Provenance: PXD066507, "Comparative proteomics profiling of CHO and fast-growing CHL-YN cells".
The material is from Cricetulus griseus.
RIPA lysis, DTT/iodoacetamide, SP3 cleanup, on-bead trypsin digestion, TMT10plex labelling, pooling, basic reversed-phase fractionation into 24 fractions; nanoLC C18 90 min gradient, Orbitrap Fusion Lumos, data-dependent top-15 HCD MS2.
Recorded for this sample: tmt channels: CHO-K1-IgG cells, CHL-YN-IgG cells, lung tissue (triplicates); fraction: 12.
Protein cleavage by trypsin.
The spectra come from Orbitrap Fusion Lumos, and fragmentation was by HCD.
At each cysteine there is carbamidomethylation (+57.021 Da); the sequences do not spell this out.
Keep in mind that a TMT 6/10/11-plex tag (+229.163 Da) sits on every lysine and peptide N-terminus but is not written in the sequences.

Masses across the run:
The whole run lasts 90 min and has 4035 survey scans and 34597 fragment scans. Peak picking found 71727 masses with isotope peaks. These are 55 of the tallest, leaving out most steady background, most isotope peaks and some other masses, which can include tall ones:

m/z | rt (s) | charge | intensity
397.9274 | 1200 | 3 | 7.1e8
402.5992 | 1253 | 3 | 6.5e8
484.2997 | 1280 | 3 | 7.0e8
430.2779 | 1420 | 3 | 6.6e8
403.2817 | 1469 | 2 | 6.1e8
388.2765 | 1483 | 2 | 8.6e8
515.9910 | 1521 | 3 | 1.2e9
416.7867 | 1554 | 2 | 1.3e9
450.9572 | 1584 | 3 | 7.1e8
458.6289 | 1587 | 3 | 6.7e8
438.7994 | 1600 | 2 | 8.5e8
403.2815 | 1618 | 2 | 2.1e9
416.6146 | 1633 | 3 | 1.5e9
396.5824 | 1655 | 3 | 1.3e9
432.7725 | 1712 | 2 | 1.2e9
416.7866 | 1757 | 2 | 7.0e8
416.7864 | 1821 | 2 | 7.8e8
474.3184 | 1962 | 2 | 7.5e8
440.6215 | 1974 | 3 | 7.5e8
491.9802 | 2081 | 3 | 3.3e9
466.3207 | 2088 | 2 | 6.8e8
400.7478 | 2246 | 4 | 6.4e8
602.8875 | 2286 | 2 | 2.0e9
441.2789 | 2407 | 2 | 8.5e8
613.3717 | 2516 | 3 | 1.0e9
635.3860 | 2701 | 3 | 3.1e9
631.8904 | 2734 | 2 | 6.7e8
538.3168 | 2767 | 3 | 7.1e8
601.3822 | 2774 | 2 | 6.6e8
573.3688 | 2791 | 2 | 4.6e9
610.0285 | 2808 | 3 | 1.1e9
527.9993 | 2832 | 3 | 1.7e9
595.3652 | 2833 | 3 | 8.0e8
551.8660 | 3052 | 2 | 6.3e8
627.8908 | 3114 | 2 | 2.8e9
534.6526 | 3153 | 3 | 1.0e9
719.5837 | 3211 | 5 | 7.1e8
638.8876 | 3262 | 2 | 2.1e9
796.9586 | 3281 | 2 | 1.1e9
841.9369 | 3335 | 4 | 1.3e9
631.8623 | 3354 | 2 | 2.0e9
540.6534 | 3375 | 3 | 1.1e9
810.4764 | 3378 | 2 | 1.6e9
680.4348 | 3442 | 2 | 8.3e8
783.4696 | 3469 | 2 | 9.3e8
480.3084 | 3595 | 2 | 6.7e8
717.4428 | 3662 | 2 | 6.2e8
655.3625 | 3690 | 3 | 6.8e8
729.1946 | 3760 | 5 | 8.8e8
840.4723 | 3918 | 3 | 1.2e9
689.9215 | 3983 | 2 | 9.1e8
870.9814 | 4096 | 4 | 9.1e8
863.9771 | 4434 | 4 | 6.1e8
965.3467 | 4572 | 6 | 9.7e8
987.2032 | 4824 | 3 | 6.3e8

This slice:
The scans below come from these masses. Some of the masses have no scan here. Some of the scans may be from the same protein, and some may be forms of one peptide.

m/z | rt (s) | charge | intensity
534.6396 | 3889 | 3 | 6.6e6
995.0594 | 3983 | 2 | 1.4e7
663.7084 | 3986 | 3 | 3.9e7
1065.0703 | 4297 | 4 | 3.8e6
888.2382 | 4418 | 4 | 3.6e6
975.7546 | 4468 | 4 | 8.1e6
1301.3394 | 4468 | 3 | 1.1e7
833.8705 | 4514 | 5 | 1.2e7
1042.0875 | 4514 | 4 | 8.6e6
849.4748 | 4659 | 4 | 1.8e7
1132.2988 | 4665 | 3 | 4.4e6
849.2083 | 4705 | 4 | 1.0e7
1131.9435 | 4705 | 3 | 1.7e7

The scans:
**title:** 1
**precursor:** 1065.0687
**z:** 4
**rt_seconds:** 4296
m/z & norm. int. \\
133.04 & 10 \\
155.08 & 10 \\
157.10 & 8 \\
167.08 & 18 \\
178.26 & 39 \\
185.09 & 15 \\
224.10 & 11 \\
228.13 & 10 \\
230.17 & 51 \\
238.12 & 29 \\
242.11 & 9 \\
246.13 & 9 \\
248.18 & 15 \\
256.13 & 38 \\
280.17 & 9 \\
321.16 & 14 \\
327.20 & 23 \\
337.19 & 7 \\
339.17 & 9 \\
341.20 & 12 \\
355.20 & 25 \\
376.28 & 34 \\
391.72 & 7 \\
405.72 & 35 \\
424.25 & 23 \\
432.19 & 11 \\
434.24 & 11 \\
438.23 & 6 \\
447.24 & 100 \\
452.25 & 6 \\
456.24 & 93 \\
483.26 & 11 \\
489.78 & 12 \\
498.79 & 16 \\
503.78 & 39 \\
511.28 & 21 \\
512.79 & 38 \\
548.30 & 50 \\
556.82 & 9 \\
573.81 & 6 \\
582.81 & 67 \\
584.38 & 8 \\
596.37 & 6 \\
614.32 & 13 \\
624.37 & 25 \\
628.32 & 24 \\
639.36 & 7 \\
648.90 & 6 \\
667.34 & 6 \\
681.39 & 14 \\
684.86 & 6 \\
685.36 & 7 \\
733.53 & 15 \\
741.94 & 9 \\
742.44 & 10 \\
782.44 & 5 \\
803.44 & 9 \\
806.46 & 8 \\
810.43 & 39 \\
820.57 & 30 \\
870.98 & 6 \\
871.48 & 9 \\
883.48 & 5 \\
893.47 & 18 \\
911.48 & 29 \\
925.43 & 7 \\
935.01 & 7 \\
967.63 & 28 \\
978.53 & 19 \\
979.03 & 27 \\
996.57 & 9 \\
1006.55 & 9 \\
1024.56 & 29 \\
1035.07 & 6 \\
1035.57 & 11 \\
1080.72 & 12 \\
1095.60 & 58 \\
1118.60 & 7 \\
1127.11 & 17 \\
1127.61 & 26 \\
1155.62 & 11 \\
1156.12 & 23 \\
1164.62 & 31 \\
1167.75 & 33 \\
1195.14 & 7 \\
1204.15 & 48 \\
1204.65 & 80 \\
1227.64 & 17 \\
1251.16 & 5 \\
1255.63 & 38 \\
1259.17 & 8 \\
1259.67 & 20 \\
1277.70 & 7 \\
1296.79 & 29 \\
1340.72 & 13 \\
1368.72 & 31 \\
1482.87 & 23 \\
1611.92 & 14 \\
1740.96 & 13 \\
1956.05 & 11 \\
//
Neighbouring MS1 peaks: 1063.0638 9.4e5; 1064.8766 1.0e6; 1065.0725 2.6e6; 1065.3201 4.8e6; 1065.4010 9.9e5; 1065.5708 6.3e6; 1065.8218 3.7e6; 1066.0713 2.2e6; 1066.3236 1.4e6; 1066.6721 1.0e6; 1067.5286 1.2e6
Candidate sequences:
#1 GHSLGETLACLPSAVQPGPSLSQEEWESLFSKK (99%)
Protein: Fatty acid synthase (Fasn, G3GXD7)
Fragment ions: C(cam) immonium at 133.04, int PG at 155.08, int PS-CO at 157.10, int PS-H2O at 167.08, int PS at 185.09, int GPS-H2O at 224.10, int VQ at 228.13, cleaved tag at 230.17, int PSA-H2O at 238.12, int GPS at 242.11, int PSA at 256.13, int PGPS at 339.17, b5^2 at 341.20, int PSAV at 355.20, y1 at 376.28, b6^2 at 405.72, b2 at 424.25, b7-H2O^2 at 447.24, int PGPSL at 452.25, b7^2 at 456.24, int PSAVQ at 483.26, b8-H2O^2 at 503.78, b3 at 511.28, b8^2 at 512.79, b9^2 at 548.30, y6^2 at 584.38, a4 at 596.37, b4 at 624.37, b10^2 at 628.32, y7^2 at 648.90, b5 at 681.39, b11^2 at 684.86, b11^2 M+1 at 685.36, y2 at 733.53, y8^2 at 741.94, y8^2 M+1 at 742.44, a6 at 782.44, y9^2 at 806.46, b6 at 810.43, y3 at 820.57, y10^2 at 870.98, y10^2 M+1 at 871.48, a7 at 883.48, b7-H2O at 893.47, b7 at 911.48, y11^2 at 935.01, y4 at 967.63, y12^2 at 978.53, y12^2 M+1 at 979.03, a8 at 996.57, b8-H2O at 1006.55, b8 at 1024.56, y13^2 at 1035.07, y13^2 M+1 at 1035.57, y5 at 1080.72, b9 at 1095.60, y15-NH3^2 at 1118.60, y15^2 at 1127.11, y15^2 M+1 at 1127.61, y16^2 at 1155.62, y16^2 M+1 at 1156.12, y6 at 1167.75, y17^2 at 1204.15, y17^2 M+1 at 1204.65, a10 at 1227.64, b10 at 1255.63, y18-NH3^2 at 1259.67, y7 at 1296.79, a11 at 1340.72, b11 at 1368.72, y8 at 1482.87, y9 at 1611.92, y10 at 1740.96, y12 at 1956.05

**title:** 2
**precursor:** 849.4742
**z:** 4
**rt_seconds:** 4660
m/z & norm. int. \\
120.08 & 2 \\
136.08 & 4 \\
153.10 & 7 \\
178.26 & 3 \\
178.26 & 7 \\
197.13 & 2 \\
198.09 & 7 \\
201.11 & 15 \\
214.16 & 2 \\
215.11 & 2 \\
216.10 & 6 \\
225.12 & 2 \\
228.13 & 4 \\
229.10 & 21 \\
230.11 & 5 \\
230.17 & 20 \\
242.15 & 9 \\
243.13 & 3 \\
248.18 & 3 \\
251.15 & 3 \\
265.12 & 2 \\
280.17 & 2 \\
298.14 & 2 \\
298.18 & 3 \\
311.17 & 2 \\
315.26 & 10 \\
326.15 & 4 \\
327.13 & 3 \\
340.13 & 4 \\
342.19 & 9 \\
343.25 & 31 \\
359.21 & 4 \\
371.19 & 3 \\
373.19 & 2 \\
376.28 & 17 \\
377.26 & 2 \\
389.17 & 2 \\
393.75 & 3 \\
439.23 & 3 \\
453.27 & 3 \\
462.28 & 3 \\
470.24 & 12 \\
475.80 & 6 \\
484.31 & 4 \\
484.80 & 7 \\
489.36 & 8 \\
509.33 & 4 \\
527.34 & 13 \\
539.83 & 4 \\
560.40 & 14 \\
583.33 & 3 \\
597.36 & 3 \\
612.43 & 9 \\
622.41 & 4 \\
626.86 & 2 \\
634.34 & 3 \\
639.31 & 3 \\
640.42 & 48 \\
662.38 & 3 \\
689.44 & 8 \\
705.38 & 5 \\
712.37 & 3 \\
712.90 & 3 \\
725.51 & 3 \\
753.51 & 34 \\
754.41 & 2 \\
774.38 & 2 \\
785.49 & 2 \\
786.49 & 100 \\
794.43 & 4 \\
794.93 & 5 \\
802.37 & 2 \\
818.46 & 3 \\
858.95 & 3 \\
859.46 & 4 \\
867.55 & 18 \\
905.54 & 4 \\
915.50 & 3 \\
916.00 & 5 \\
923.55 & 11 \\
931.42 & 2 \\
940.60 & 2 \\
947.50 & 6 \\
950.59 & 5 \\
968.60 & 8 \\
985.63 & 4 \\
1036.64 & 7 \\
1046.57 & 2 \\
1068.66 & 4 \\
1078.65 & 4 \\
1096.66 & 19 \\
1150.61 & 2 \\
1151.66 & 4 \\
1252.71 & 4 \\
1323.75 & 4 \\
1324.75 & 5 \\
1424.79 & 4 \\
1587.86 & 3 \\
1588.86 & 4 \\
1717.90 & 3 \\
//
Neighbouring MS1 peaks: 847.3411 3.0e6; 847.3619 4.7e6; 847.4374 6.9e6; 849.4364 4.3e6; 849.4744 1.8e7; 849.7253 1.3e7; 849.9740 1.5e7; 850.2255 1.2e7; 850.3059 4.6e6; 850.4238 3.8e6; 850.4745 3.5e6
Candidate sequences:
#1 IPSLLNTQPMLQLEYTATDLHPEALK (99%)
Protein: Fatty acid synthase (Fasn, G3GXD7)
Fragment ions: Y immonium at 136.08, int NT-H2O at 198.09, int PM-CO at 201.11, int LQ-CO at 214.16, int NT at 216.10, int LE-H2O at 225.12, int LN at 228.13, int PM at 229.10, int TQ at 230.11, cleaved tag at 230.17, int LQ at 242.15, int LE at 243.13, int LH at 251.15, int YT at 265.12, int PSL-H2O at 280.17, int PEA at 298.14, int PSL at 298.18, a1 at 315.26, int PML at 342.19, b1 at 343.25, int QLE at 371.19, int MLQ at 373.19, y1 at 376.28, int TATD at 389.17, y5^2 at 393.75, y6-H2O^2 at 453.27, y6^2 at 462.28, int QPML at 470.24, y2 at 489.36, b3-H2O at 509.33, b3 at 527.34, y3 at 560.40, int PMLQL at 583.33, a4 at 612.43, b4-H2O at 622.41, y9^2 at 626.86, b4 at 640.42, y10^2 at 662.38, y4 at 689.44, int PMLQLE at 712.37, y11^2 at 712.90, a5 at 725.51, b5 at 753.51, y5 at 786.49, y12^2 at 794.43, y12^2 M+1 at 794.93, y13^2 at 858.95, y13^2 M+1 at 859.46, b6 at 867.55, y6-H2O at 905.54, y14^2 at 915.50, y14^2 M+1 at 916.00, y6 at 923.55, a7 at 940.60, b7-H2O at 950.59, b7 at 968.60, y7 at 1036.64, a8 at 1068.66, b8-H2O at 1078.65, b8 at 1096.66, y8 at 1151.66, y9 at 1252.71, y10 at 1323.75, b10 at 1324.75, y11 at 1424.79, y12 at 1587.86, y12 M+1 at 1588.86

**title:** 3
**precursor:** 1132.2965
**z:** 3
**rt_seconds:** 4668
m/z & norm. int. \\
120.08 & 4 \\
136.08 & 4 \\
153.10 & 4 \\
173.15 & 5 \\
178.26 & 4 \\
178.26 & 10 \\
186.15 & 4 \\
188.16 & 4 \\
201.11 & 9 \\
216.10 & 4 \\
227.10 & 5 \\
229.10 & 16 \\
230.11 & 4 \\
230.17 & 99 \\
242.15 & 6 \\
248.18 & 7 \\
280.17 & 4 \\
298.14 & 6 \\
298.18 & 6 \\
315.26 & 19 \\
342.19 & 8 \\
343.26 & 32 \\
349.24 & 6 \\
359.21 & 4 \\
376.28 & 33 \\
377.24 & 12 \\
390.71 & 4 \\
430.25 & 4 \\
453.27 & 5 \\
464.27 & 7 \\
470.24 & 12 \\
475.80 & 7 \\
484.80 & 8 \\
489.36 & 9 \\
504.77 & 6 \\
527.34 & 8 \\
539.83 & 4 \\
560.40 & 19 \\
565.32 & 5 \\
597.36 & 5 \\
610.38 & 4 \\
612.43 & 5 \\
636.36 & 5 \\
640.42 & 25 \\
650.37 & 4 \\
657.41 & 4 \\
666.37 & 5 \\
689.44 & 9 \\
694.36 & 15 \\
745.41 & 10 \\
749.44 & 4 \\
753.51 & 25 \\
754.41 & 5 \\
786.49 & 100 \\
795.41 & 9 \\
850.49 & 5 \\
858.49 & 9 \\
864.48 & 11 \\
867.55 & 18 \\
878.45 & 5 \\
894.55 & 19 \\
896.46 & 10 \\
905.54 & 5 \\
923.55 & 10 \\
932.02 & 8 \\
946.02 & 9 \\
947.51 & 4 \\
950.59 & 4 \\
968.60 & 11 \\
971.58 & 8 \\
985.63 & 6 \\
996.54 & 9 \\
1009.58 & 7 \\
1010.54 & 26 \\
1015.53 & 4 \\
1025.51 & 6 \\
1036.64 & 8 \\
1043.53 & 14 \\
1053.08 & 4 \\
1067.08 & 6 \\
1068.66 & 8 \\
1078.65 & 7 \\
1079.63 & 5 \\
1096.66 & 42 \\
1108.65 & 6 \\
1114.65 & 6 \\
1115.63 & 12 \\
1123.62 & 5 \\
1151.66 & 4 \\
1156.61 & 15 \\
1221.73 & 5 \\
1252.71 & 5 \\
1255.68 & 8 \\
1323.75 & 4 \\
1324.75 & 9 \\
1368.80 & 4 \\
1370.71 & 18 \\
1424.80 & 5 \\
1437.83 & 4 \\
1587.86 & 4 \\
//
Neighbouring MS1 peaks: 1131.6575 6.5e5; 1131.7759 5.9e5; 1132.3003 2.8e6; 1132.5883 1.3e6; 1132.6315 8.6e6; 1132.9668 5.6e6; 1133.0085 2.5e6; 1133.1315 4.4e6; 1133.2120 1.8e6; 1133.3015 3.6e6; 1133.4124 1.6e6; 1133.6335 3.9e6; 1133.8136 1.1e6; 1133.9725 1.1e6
The same neutral mass as scan 2, at another charge and at about the same time. Recurring here: scan 2's y5, y6, y7, y8, y9, y10, y11 and y12.
Candidate sequences:
#1 IPSLLNTQPMLQLEYTATDLHPEALK (99%)
Protein: Fatty acid synthase (Fasn, G3GXD7)
Fragment ions: Y immonium at 136.08, int PM-CO at 201.11, int NT at 216.10, int PE at 227.10, int PM at 229.10, int TQ at 230.11, cleaved tag at 230.17, int LQ at 242.15, int PSL-H2O at 280.17, int PEA at 298.14, int PSL at 298.18, a1 at 315.26, int PML at 342.19, b1 at 343.26, y1 at 376.28, y6-H2O^2 at 453.27, int QPML at 470.24, y2 at 489.36, b3 at 527.34, y3 at 560.40, a4 at 612.43, b4 at 640.42, y4 at 689.44, b5 at 753.51, y5 at 786.49, b6 at 867.55, y6-H2O at 905.54, y6 at 923.55, b7-H2O at 950.59, b7 at 968.60, y7 at 1036.64, a8 at 1068.66, b8-H2O at 1078.65, b8-NH3 at 1079.63, b8 at 1096.66, y8 at 1151.66, y9 at 1252.71, y10 at 1323.75, b10 at 1324.75, y11 at 1424.80, b11 at 1437.83, y12 at 1587.86

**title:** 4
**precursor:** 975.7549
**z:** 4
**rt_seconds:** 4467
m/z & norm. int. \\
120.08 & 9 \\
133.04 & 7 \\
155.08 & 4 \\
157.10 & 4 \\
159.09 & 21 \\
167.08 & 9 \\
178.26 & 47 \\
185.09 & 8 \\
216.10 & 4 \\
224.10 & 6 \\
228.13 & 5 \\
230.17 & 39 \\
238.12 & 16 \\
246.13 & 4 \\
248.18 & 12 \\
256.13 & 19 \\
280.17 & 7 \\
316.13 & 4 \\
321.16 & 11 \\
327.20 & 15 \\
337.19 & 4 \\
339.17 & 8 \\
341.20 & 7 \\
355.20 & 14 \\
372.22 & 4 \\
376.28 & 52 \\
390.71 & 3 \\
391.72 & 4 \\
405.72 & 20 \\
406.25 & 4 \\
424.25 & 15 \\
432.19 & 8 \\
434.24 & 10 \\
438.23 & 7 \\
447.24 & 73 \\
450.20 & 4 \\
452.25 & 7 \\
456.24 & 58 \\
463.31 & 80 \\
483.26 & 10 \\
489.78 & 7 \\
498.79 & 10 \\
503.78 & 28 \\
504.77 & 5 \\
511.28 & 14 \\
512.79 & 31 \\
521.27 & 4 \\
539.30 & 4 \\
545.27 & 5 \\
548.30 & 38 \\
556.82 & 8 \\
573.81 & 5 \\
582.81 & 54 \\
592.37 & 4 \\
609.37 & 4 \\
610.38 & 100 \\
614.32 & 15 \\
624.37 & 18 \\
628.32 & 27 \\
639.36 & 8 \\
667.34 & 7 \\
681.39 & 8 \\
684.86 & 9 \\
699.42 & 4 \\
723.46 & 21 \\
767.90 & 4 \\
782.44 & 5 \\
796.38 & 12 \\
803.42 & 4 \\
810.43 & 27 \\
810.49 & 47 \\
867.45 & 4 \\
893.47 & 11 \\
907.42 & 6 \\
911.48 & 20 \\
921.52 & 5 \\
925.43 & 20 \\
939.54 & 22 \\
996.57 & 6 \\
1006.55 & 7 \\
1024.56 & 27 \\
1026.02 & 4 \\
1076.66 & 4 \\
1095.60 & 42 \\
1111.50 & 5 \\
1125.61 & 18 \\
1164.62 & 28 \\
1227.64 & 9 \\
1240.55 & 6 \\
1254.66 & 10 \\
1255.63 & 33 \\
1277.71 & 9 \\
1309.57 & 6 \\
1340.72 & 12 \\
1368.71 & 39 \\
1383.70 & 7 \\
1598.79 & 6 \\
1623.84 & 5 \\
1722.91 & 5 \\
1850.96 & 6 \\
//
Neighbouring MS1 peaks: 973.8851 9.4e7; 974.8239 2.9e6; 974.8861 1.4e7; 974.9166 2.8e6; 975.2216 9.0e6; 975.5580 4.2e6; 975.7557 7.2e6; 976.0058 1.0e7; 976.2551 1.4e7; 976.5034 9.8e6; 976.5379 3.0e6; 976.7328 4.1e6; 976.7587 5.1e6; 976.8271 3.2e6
Relative to scan 1, this peptide measures about 357.26 Da lighter. The peaks in common include scan 1's b8^2, b9, b9^2, b10, b10^2, b11, b11^2 and y1. Moved by the same mass: scan 1's y3 to 463.31 (y2 here), y4 to 610.38 (y3 here), y5 to 723.46 (y4 here), y6 to 810.49 (y5 here), y7 to 939.54 (y6 here).
Candidate sequences:
#1 GHSLGETLACLPSAVQPGPSLSQEEWESLFSK (99%)
Protein: Fatty acid synthase (Fasn, G3GXD7)
Fragment ions: F immonium at 120.08, C(cam) immonium at 133.04, int PG at 155.08, int PS-CO at 157.10, W immonium at 159.09, int PS-H2O at 167.08, int PS at 185.09, int SQ at 216.10, int VQ at 228.13, cleaved tag at 230.17, int PSA-H2O at 238.12, int PSA at 256.13, int EW at 316.13, int PGPS at 339.17, b5^2 at 341.20, int PSAV at 355.20, y1 at 376.28, b6^2 at 405.72, b2 at 424.25, b7-H2O^2 at 447.24, int PGPSL at 452.25, b7^2 at 456.24, y2 at 463.31, int PSAVQ at 483.26, b8-H2O^2 at 503.78, b3 at 511.28, b8^2 at 512.79, b9-H2O^2 at 539.30, b9^2 at 548.30, y3-H2O at 592.37, y3 at 610.38, b4 at 624.37, b10^2 at 628.32, b5 at 681.39, b11^2 at 684.86, y4 at 723.46, b13-H2O^2 at 767.90, a6 at 782.44, b14-H2O^2 at 803.42, b6 at 810.43, y5 at 810.49, b7-H2O at 893.47, b7 at 911.48, y6-H2O at 921.52, y6 at 939.54, a8 at 996.57, b8-H2O at 1006.55, b8 at 1024.56, b9 at 1095.60, y7 at 1125.61, a10 at 1227.64, y8 at 1254.66, b10 at 1255.63, a11 at 1340.72, b11 at 1368.71, y9 at 1383.70, y11 at 1598.79, b14 at 1623.84, b15 at 1722.91, b16 at 1850.96

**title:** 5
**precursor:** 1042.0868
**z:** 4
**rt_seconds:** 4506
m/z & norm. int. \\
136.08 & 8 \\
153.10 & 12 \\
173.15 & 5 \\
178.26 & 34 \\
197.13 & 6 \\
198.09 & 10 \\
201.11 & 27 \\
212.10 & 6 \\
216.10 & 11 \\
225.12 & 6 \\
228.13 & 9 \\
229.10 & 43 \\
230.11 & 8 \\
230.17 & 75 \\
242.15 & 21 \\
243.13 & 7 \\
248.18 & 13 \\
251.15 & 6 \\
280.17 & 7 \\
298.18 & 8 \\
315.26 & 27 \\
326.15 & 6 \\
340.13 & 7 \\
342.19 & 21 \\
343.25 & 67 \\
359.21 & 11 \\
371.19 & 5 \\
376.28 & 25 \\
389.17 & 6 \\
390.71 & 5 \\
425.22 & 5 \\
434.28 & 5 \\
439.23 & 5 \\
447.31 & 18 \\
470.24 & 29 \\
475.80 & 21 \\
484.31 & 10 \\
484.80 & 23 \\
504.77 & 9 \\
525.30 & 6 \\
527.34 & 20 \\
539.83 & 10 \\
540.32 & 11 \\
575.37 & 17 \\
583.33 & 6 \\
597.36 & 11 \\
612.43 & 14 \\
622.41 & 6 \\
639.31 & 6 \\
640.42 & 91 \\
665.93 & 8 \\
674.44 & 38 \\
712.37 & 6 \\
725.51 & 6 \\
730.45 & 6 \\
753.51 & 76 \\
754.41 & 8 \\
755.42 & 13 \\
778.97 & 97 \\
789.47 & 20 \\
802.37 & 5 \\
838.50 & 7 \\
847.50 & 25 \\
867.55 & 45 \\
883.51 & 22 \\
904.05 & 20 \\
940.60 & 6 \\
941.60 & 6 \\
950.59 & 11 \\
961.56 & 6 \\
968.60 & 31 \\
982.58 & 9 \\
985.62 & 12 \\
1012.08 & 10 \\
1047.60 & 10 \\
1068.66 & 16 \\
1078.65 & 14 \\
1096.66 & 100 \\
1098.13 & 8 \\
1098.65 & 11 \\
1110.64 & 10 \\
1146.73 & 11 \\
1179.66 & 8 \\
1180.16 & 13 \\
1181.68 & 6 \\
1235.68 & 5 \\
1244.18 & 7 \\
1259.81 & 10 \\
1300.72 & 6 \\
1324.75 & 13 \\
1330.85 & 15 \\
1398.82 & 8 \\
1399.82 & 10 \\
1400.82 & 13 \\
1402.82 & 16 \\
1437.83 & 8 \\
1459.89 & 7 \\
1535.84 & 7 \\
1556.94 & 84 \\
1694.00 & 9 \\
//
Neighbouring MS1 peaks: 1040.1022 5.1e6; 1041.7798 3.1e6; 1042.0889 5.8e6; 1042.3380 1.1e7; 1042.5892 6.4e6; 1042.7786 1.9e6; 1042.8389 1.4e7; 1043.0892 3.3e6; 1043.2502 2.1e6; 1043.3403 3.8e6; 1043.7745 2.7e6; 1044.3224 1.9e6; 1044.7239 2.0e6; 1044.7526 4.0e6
Relative to scan 2, the neutral mass is about 770.45 Da heavier. The peaks in common include scan 2's b3, b4, b5, b6, b7, b8, b10 and y1. Moved by the same mass, divided by the ion's charge: that scan's y2 to 1259.81 (y7 here), y3 to 1330.85 (y8 here), y4 to 1459.89 (y9 here), y5 to 1556.94 (y10 here), y5^2 to 778.97 (y10^2 here).
Candidate sequences:
#1 IPSLLNTQPMLQLEYTATDLHPEALKDVQAK (99%)
Protein: Fatty acid synthase (Fasn, G3GXD7)
Fragment ions: Y immonium at 136.08, int NT-H2O at 198.09, int PM-CO at 201.11, int TQ-H2O at 212.10, int NT at 216.10, int LE-H2O at 225.12, int LN at 228.13, int PM at 229.10, int TQ at 230.11, cleaved tag at 230.17, int LQ at 242.15, int LE at 243.13, int LH at 251.15, int PSL-H2O at 280.17, int PSL at 298.18, a1 at 315.26, int PML at 342.19, b1 at 343.25, int QLE at 371.19, y1 at 376.28, int TATD at 389.17, y2 at 447.31, int QPML at 470.24, int PSLLN at 525.30, b3 at 527.34, y3 at 575.37, int PMLQL at 583.33, a4 at 612.43, b4-H2O at 622.41, b4 at 640.42, y8^2 at 665.93, y4 at 674.44, int PMLQLE at 712.37, a5 at 725.51, y9^2 at 730.45, b5 at 753.51, y10^2 at 778.97, y5 at 789.47, y11-H2O^2 at 838.50, y11^2 at 847.50, b6 at 867.55, int PEALKD at 883.51, y12^2 at 904.05, a7 at 940.60, b7-H2O at 950.59, y13^2 at 961.56, b7 at 968.60, y14^2 at 1012.08, y15^2 at 1047.60, a8 at 1068.66, b8-H2O at 1078.65, b8 at 1096.66, y16^2 at 1098.13, y6 at 1146.73, y17^2 at 1179.66, y17^2 M+1 at 1180.16, y18-NH3^2 at 1235.68, y18^2 at 1244.18, y7 at 1259.81, y19^2 at 1300.72, b10 at 1324.75, y8 at 1330.85, b11 at 1437.83, y9 at 1459.89, y10 at 1556.94, y11 at 1694.00

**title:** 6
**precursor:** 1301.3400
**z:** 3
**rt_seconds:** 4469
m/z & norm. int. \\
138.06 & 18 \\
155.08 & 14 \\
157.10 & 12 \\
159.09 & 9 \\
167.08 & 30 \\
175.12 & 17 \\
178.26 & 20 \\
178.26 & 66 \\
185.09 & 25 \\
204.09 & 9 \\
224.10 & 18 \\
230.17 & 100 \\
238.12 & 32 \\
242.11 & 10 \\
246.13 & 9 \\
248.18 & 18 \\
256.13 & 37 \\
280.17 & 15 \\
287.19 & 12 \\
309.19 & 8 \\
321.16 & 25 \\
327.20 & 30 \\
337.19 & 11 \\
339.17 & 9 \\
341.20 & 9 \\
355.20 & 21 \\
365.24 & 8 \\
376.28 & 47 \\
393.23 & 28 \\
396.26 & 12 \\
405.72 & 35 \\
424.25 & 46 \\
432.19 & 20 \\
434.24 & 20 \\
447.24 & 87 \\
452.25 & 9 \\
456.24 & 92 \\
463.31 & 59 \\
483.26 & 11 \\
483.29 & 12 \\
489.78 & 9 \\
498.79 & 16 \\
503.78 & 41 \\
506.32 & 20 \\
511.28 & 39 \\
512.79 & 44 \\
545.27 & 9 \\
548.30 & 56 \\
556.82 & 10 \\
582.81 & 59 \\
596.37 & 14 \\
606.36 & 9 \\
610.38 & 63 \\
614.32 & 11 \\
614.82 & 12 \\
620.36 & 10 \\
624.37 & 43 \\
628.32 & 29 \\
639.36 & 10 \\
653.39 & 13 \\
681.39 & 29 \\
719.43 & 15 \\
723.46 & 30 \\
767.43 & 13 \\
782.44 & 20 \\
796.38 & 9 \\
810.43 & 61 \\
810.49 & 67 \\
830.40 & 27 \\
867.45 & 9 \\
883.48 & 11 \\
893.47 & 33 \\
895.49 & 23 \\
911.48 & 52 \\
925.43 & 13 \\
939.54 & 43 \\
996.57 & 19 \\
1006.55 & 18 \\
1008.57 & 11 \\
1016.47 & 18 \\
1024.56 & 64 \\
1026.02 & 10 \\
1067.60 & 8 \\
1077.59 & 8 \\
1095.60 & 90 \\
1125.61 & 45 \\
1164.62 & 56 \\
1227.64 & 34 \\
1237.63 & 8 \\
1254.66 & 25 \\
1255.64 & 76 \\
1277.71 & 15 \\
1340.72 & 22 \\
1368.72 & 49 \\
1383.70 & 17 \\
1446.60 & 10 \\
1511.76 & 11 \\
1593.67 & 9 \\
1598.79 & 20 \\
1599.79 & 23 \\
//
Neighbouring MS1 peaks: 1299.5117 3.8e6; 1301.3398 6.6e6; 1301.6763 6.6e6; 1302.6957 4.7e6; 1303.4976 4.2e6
Candidate sequences:
#1 GHSLGETLACLPSAVQPGPSLSQEEWESLFSK via the M+2 peak (99%)
Protein: Fatty acid synthase (Fasn, G3GXD7)
Fragment ions: int PG at 155.08, int PS-CO at 157.10, W immonium at 159.09, int PS-H2O at 167.08, int PS at 185.09, int GPS-H2O at 224.10, cleaved tag at 230.17, int PSA-H2O at 238.12, int GPS at 242.11, int PSA at 256.13, b1 at 287.19, int PGPS at 339.17, b5^2 at 341.20, int PSAV at 355.20, y1 at 376.28, a2 at 396.26, b6^2 at 405.72, b2 at 424.25, b7-H2O^2 at 447.24, int PGPSL at 452.25, b7^2 at 456.24, y2 at 463.31, int PSAVQ at 483.26, a3 at 483.29, b8-H2O^2 at 503.78, b3 at 511.28, b8^2 at 512.79, b9^2 at 548.30, a4 at 596.37, b4-H2O at 606.36, y3 at 610.38, b4 at 624.37, b10^2 at 628.32, b5 at 681.39, y4 at 723.46, a6 at 782.44, b6 at 810.43, y5 at 810.49, a7 at 883.48, b7-H2O at 893.47, b7 at 911.48, y6 at 939.54, a8 at 996.57, b8-H2O at 1006.55, b8 at 1024.56, a9 at 1067.60, b9-H2O at 1077.59, b9 at 1095.60, y7 at 1125.61, a10 at 1227.64, y8 at 1254.66, b10 at 1255.64, a11 at 1340.72, b11 at 1368.72, y9 at 1383.70, y10 at 1511.76, y11 at 1598.79, y11 M+1 at 1599.79

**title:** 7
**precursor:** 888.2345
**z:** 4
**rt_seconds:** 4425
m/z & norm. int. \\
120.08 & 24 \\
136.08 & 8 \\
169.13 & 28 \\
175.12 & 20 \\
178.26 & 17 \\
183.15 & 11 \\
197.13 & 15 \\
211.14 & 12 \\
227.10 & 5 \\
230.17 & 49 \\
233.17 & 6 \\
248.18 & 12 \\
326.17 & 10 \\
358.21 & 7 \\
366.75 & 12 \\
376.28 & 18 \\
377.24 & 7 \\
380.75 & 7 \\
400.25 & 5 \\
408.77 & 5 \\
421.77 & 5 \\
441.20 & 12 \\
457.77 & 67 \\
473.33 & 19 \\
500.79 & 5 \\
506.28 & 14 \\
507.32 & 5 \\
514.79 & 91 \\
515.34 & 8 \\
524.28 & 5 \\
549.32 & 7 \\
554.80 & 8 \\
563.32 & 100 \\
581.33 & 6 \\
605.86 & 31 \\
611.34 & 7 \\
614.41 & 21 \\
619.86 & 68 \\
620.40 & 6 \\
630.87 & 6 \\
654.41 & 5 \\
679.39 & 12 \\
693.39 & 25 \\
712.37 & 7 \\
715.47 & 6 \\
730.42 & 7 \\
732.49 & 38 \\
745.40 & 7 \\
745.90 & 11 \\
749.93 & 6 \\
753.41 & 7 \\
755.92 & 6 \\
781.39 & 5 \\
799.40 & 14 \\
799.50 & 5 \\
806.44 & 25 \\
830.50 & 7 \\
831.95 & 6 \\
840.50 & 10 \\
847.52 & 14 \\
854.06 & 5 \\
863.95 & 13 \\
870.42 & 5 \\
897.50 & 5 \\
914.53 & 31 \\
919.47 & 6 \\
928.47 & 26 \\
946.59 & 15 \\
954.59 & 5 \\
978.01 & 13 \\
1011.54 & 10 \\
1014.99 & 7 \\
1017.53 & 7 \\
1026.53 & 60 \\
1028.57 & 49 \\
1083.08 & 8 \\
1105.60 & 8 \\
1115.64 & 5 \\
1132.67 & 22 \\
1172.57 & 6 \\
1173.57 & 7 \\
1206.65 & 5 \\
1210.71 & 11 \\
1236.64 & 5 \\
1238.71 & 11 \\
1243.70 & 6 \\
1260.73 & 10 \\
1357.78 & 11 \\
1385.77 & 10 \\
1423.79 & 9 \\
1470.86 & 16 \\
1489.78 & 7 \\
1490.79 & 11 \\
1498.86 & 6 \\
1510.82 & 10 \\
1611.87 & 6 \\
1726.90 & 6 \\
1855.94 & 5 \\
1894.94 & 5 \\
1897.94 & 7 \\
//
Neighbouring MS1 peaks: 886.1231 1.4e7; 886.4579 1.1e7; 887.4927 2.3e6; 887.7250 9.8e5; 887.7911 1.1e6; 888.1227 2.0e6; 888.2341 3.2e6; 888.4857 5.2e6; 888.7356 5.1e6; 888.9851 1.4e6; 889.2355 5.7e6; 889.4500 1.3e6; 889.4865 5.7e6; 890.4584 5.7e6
Candidate sequences:
#1 RATLQDNPLFLPVEDTSYQWVDSLKR (99%)
Protein: Fatty acid synthase (Fasn, G3GXD7)
Fragment ions: F immonium at 120.08, Y immonium at 136.08, int PV-CO at 169.13, y1 at 175.12, int PL-CO at 183.15, int PV at 197.13, int PL at 211.14, cleaved tag at 230.17, int PVE at 326.17, int PLF at 358.21, y4^2 at 366.75, b5^2 at 400.25, int PVED at 441.20, b6^2 at 457.77, b7-NH3^2 at 506.28, b7^2 at 514.79, b8-NH3^2 at 554.80, b8^2 at 563.32, b9-NH3^2 at 611.34, b9^2 at 619.86, y8^2 at 630.87, b4-NH3 at 654.41, b10^2 at 693.39, y4-NH3 at 715.47, y4 at 732.49, b11^2 at 749.93, y10^2 at 755.92, b5 at 799.50, y11^2 at 806.44, y5-NH3 at 830.50, y5 at 847.52, y12^2 at 863.95, b6-NH3 at 897.50, b6 at 914.53, y13-H2O^2 at 919.47, y13^2 at 928.47, y6 at 946.59, y14^2 at 978.01, b7-NH3 at 1011.54, y15-H2O^2 at 1017.53, y15^2 at 1026.53, b7 at 1028.57, y16^2 at 1083.08, y7-NH3 at 1115.64, y7 at 1132.67, a9 at 1210.71, b9 at 1238.71, y8-NH3 at 1243.70, y8 at 1260.73, a10 at 1357.78, b10 at 1385.77, y9 at 1423.79, a11 at 1470.86, b11 at 1498.86, y10 at 1510.82, y11 at 1611.87, y12 at 1726.90, y13 at 1855.94

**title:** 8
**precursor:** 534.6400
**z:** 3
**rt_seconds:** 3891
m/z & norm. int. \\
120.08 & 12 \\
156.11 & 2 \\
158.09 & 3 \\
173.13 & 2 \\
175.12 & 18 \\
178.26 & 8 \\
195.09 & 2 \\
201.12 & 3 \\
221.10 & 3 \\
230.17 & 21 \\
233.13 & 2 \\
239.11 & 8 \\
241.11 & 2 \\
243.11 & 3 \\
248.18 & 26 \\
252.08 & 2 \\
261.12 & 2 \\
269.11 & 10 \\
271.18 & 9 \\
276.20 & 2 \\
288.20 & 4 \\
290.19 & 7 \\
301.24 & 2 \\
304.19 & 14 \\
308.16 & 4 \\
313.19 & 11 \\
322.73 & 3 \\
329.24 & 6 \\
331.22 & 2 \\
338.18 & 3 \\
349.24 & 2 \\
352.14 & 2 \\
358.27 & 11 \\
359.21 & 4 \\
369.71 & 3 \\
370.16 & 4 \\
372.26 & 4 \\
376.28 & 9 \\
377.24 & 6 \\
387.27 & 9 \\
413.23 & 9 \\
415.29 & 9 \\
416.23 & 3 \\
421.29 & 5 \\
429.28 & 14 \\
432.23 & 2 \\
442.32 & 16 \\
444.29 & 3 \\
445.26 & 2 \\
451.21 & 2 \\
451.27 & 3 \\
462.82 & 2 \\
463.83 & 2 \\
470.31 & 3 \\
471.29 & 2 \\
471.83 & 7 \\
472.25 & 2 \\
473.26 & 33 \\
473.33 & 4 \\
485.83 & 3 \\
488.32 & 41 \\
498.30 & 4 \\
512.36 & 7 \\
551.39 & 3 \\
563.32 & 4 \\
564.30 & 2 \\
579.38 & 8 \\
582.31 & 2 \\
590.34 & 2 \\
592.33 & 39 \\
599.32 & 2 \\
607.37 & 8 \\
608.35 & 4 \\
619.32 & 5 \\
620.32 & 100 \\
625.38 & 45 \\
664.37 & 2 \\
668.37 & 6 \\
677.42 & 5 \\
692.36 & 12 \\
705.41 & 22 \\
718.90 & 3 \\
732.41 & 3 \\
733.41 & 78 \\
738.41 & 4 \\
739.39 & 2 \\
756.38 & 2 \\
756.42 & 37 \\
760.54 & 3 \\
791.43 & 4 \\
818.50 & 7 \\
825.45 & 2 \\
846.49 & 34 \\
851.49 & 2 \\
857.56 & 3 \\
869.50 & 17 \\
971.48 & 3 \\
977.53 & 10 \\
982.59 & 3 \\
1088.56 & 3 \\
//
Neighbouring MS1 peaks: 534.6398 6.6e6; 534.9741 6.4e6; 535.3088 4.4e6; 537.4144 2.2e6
Candidate sequences:
#1 EGGFLLMHTVLR (99%)
Protein: Fatty acid synthase (Fasn, G3GXD7)
Fragment ions: F immonium at 120.08, y1-NH3 at 158.09, int TV-CO at 173.13, y1 at 175.12, int TV at 201.12, int HT-H2O at 221.10, cleaved tag at 230.17, int HT at 239.11, int MH-CO at 241.11, int MH at 269.11, y2-NH3 at 271.18, y2 at 288.20, y5-H2O^2 at 304.19, y5^2 at 313.19, a1 at 331.22, int HTV at 338.18, int MHT-H2O at 352.14, b1 at 359.21, y6-H2O^2 at 369.71, int MHT at 370.16, y3 at 387.27, b2 at 416.23, a3 at 445.26, int HTVL at 451.27, y4-H2O at 470.31, y4-NH3 at 471.29, b3 at 473.26, y4 at 488.32, a4 at 592.33, b9-H2O^2 at 599.32, y5-H2O at 607.37, y5-NH3 at 608.35, b4 at 620.32, y5 at 625.38, a5 at 705.41, b5 at 733.41, y6-H2O at 738.41, y6-NH3 at 739.39, y6 at 756.42, a6 at 818.50, b6 at 846.49, y7-H2O at 851.49, y7 at 869.50, b7 at 977.53, y8 at 982.59

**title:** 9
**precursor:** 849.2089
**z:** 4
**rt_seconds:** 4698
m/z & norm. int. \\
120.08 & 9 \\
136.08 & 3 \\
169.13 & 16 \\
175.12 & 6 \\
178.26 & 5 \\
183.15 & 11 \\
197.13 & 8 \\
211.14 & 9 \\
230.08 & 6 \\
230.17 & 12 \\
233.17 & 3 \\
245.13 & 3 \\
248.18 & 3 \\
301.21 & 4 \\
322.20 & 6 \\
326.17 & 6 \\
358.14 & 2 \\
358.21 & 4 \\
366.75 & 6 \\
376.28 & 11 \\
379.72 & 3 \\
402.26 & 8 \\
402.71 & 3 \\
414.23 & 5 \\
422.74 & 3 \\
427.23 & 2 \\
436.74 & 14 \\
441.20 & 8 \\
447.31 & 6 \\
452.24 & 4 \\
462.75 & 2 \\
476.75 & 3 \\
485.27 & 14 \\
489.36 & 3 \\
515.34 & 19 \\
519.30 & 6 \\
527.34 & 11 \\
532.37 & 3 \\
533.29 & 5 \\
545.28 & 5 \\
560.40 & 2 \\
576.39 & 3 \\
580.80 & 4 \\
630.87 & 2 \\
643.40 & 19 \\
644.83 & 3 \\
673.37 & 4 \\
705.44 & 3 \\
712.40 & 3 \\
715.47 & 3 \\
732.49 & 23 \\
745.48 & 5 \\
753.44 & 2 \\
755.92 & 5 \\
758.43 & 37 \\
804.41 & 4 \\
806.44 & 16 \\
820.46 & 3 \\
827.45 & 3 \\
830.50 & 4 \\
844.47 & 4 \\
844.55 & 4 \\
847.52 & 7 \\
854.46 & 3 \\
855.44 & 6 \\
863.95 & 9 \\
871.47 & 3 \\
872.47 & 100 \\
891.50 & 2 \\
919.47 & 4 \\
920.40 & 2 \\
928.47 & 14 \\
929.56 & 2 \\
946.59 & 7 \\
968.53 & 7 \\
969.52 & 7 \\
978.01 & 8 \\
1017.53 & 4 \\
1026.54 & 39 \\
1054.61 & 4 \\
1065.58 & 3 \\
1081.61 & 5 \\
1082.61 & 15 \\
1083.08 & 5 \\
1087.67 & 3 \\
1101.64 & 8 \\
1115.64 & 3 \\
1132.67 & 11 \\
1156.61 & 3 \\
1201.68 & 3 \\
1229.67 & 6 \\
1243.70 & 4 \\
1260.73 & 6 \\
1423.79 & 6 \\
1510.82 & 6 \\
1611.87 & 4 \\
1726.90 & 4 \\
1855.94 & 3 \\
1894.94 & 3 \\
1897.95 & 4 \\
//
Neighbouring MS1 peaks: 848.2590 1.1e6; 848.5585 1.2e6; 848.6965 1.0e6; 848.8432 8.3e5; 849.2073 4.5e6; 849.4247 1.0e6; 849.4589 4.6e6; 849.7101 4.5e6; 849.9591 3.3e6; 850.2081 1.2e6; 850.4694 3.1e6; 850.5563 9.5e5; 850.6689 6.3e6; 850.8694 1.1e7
Compared with scan 7, this peptide measures about 156.10 Da lighter. Shared peaks include scan 7's y11^2, y12, y12^2, y13, y13^2, y14^2, y15^2 and y16^2. Shifted by that mass: that scan's b5 to 643.40 (b4 here), b6 to 758.43 (b5 here), b7 to 872.47 (b6 here), b9 to 1082.61 (b8 here), b10 to 1229.67 (b9 here).
Candidate sequences:
#1 ATLQDNPLFLPVEDTSYQWVDSLKR (99%)
Protein: Fatty acid synthase (Fasn, G3GXD7)
Fragment ions: F immonium at 120.08, Y immonium at 136.08, int PV-CO at 169.13, y1 at 175.12, int PL-CO at 183.15, int PV at 197.13, int PL at 211.14, int DN at 230.08, cleaved tag at 230.17, b1 at 301.21, int PVE at 326.17, int QDN at 358.14, int PLF at 358.21, y4^2 at 366.75, b2 at 402.26, int PVED at 441.20, b3 at 515.34, y8^2 at 630.87, b4 at 643.40, y9^2 at 712.40, y4-NH3 at 715.47, y4 at 732.49, y10^2 at 755.92, b5 at 758.43, y11^2 at 806.44, y5-NH3 at 830.50, a6 at 844.47, y5 at 847.52, b6-H2O at 854.46, b6-NH3 at 855.44, y12^2 at 863.95, b6 at 872.47, y13-H2O^2 at 919.47, y13^2 at 928.47, y6-NH3 at 929.56, y6 at 946.59, b7 at 969.52, y14^2 at 978.01, y15-H2O^2 at 1017.53, y15^2 at 1026.54, a8 at 1054.61, b8-NH3 at 1065.58, b8 at 1082.61, y16^2 at 1083.08, y7-NH3 at 1115.64, y7 at 1132.67, y17^2 at 1156.61, a9 at 1201.68, b9 at 1229.67, y8-NH3 at 1243.70, y8 at 1260.73, y9 at 1423.79, y10 at 1510.82, y11 at 1611.87, y12 at 1726.90, y13 at 1855.94

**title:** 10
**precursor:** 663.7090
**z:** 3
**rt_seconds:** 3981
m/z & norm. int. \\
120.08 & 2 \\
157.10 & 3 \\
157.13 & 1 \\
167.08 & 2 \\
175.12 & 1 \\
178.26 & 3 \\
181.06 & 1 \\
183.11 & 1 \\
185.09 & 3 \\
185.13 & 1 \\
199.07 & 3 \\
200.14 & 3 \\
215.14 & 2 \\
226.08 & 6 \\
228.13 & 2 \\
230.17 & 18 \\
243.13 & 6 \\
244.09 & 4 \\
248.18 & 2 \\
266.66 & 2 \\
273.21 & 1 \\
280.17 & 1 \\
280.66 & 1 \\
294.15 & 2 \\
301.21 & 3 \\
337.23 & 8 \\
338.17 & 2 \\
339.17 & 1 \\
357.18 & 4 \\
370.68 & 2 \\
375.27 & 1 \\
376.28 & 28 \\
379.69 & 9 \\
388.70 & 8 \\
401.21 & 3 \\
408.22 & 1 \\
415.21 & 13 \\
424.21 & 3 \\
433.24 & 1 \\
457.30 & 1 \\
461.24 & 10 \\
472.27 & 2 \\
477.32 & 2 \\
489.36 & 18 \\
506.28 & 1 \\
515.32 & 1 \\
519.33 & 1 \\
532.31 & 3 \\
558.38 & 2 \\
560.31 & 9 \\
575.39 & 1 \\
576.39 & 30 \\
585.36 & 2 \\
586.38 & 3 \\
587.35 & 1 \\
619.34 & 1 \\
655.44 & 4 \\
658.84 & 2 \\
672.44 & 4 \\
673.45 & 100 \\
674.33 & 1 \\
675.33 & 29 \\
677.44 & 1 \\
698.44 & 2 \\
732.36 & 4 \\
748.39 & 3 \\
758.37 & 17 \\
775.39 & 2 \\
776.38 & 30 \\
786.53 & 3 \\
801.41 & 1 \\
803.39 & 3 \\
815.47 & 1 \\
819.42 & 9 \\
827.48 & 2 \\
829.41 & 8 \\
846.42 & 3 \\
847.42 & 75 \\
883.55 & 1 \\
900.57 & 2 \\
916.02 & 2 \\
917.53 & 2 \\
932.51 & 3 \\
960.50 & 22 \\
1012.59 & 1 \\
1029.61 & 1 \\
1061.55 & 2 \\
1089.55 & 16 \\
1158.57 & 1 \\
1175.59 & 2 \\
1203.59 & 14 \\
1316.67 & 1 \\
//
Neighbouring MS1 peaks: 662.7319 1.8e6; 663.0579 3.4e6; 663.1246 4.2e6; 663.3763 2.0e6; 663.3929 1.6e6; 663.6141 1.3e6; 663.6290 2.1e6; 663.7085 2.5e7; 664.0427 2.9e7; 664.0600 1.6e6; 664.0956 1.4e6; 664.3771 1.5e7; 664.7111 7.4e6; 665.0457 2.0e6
Candidate sequences:
#1 ACVDTALENLPSLK (99%)
Protein: Fatty acid synthase (Fasn, G3GXD7)
Fragment ions: int PS-CO at 157.10, int AL-CO at 157.13, int PS-H2O at 167.08, int PS at 185.09, int AL at 185.13, int NL-CO at 200.14, int LE-CO at 215.14, int EN-H2O at 226.08, int NL at 228.13, cleaved tag at 230.17, int LE at 243.13, int EN at 244.09, a1 at 273.21, b1 at 301.21, y4^2 at 337.23, int LEN-H2O at 339.17, int LEN at 357.18, y1 at 376.28, a2 at 433.24, b2 at 461.24, y2 at 489.36, a3 at 532.31, y3-H2O at 558.38, b3 at 560.31, y3 at 576.39, y4-H2O at 655.44, y4 at 673.45, b4 at 675.33, a5 at 748.39, b5-H2O at 758.37, b5 at 776.38, y5 at 786.53, a6 at 819.42, b6-H2O at 829.41, b6 at 847.42, y6-NH3 at 883.55, y6 at 900.57, a7 at 932.51, b7 at 960.50, y7-NH3 at 1012.59, y7 at 1029.61, a8 at 1061.55, b8 at 1089.55, a9 at 1175.59, b9 at 1203.59, b10 at 1316.67

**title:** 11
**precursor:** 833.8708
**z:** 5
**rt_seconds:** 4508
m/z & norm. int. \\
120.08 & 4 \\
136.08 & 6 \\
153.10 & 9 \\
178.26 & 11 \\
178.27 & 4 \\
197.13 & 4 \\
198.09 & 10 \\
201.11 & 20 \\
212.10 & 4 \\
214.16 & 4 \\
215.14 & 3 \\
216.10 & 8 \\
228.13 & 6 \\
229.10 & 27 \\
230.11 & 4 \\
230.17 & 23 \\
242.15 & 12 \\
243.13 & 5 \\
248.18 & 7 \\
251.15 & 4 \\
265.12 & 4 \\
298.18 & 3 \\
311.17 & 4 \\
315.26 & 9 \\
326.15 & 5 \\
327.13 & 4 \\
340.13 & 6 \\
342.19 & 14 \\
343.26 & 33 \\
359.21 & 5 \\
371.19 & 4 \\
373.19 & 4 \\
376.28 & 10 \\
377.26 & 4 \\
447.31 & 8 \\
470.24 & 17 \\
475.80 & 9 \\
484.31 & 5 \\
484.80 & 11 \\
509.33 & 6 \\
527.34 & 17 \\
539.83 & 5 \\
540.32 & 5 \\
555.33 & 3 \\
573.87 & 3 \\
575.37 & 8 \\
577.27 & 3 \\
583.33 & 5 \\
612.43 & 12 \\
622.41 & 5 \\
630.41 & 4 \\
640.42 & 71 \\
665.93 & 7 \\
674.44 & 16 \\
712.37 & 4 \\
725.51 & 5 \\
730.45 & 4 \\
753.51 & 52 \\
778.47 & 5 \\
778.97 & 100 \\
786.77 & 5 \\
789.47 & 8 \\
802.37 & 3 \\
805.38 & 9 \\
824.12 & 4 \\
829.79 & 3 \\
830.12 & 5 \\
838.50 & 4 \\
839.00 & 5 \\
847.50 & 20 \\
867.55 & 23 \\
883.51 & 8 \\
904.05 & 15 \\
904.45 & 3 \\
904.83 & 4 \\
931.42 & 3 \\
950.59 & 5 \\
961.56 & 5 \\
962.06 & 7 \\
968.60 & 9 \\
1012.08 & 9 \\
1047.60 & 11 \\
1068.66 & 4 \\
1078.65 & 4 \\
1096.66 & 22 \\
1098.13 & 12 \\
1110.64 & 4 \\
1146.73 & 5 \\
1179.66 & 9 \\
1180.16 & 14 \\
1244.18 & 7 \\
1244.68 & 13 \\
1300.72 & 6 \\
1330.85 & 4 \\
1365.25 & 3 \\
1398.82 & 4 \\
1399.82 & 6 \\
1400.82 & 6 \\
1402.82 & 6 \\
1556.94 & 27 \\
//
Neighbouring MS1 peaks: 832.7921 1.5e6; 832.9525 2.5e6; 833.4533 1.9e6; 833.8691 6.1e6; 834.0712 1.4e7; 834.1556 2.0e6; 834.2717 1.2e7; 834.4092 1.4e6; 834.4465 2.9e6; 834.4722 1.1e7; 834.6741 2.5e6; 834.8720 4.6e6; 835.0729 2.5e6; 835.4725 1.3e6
Same neutral mass as scan 5, at another charge and at about the same time. Recurring here: that scan's y12^2, y13^2, y14^2, y15^2, y16^2, y17^2, y18^2 and y19^2.
Candidate sequences:
#1 IPSLLNTQPMLQLEYTATDLHPEALKDVQAK (99%)
Protein: Fatty acid synthase (Fasn, G3GXD7)
Fragment ions: Y immonium at 136.08, int NT-H2O at 198.09, int PM-CO at 201.11, int TQ-H2O at 212.10, int LQ-CO at 214.16, int LE-CO at 215.14, int NT at 216.10, int LN at 228.13, int PM at 229.10, int TQ at 230.11, cleaved tag at 230.17, int LQ at 242.15, int LE at 243.13, int LH at 251.15, int YT at 265.12, int PSL at 298.18, a1 at 315.26, int PML at 342.19, b1 at 343.26, int QLE at 371.19, int MLQ at 373.19, y1 at 376.28, y2 at 447.31, int QPML at 470.24, b3-H2O at 509.33, b3 at 527.34, y6^2 at 573.87, y3 at 575.37, int PMLQL at 583.33, a4 at 612.43, b4-H2O at 622.41, y7^2 at 630.41, b4 at 640.42, y8^2 at 665.93, y4 at 674.44, int PMLQLE at 712.37, a5 at 725.51, y9^2 at 730.45, b5 at 753.51, y10^2 at 778.97, y17^3 at 786.77, y5 at 789.47, y18^3 at 829.79, y18^3 M+1 at 830.12, y11-H2O^2 at 838.50, y11-H2O^2 M+1 at 839.00, y11^2 at 847.50, b6 at 867.55, int PEALKD at 883.51, y12^2 at 904.05, b7-H2O at 950.59, y13^2 at 961.56, y13^2 M+1 at 962.06, b7 at 968.60, y14^2 at 1012.08, y15^2 at 1047.60, a8 at 1068.66, b8-H2O at 1078.65, b8 at 1096.66, y16^2 at 1098.13, y6 at 1146.73, y17^2 at 1179.66, y17^2 M+1 at 1180.16, y18^2 at 1244.18, y18^2 M+1 at 1244.68, y19^2 at 1300.72, y8 at 1330.85, y10 at 1556.94

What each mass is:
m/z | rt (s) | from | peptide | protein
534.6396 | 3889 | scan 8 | EGGFLLMHTVLR | Fasn
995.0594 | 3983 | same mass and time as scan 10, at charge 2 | ACVDTALENLPSLK | Fasn
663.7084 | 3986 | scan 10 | ACVDTALENLPSLK | Fasn
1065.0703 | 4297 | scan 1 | GHSLGETLACLPSAVQPGPSLSQEEWESLFSKK | Fasn
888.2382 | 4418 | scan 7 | RATLQDNPLFLPVEDTSYQWVDSLKR | Fasn
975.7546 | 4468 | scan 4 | GHSLGETLACLPSAVQPGPSLSQEEWESLFSK | Fasn
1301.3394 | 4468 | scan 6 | GHSLGETLACLPSAVQPGPSLSQEEWESLFSK via the M+2 peak | Fasn
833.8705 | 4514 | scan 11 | IPSLLNTQPMLQLEYTATDLHPEALKDVQAK | Fasn
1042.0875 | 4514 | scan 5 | IPSLLNTQPMLQLEYTATDLHPEALKDVQAK | Fasn
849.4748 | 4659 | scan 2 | IPSLLNTQPMLQLEYTATDLHPEALK | Fasn
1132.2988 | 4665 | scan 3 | IPSLLNTQPMLQLEYTATDLHPEALK | Fasn
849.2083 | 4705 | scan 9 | ATLQDNPLFLPVEDTSYQWVDSLKR | Fasn
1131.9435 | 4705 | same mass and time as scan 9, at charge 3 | ATLQDNPLFLPVEDTSYQWVDSLKR | Fasn

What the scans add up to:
- Scans 1, 2, 3, 4, 5, 6, 7, 8, 9, 10 and 11: 8 peptides of Fatty acid synthase (Fasn, G3GXD7). These scans cover residues 1221-1234, 1251-1281, 1333-1377 and 1398-1423 of its 2503 residues.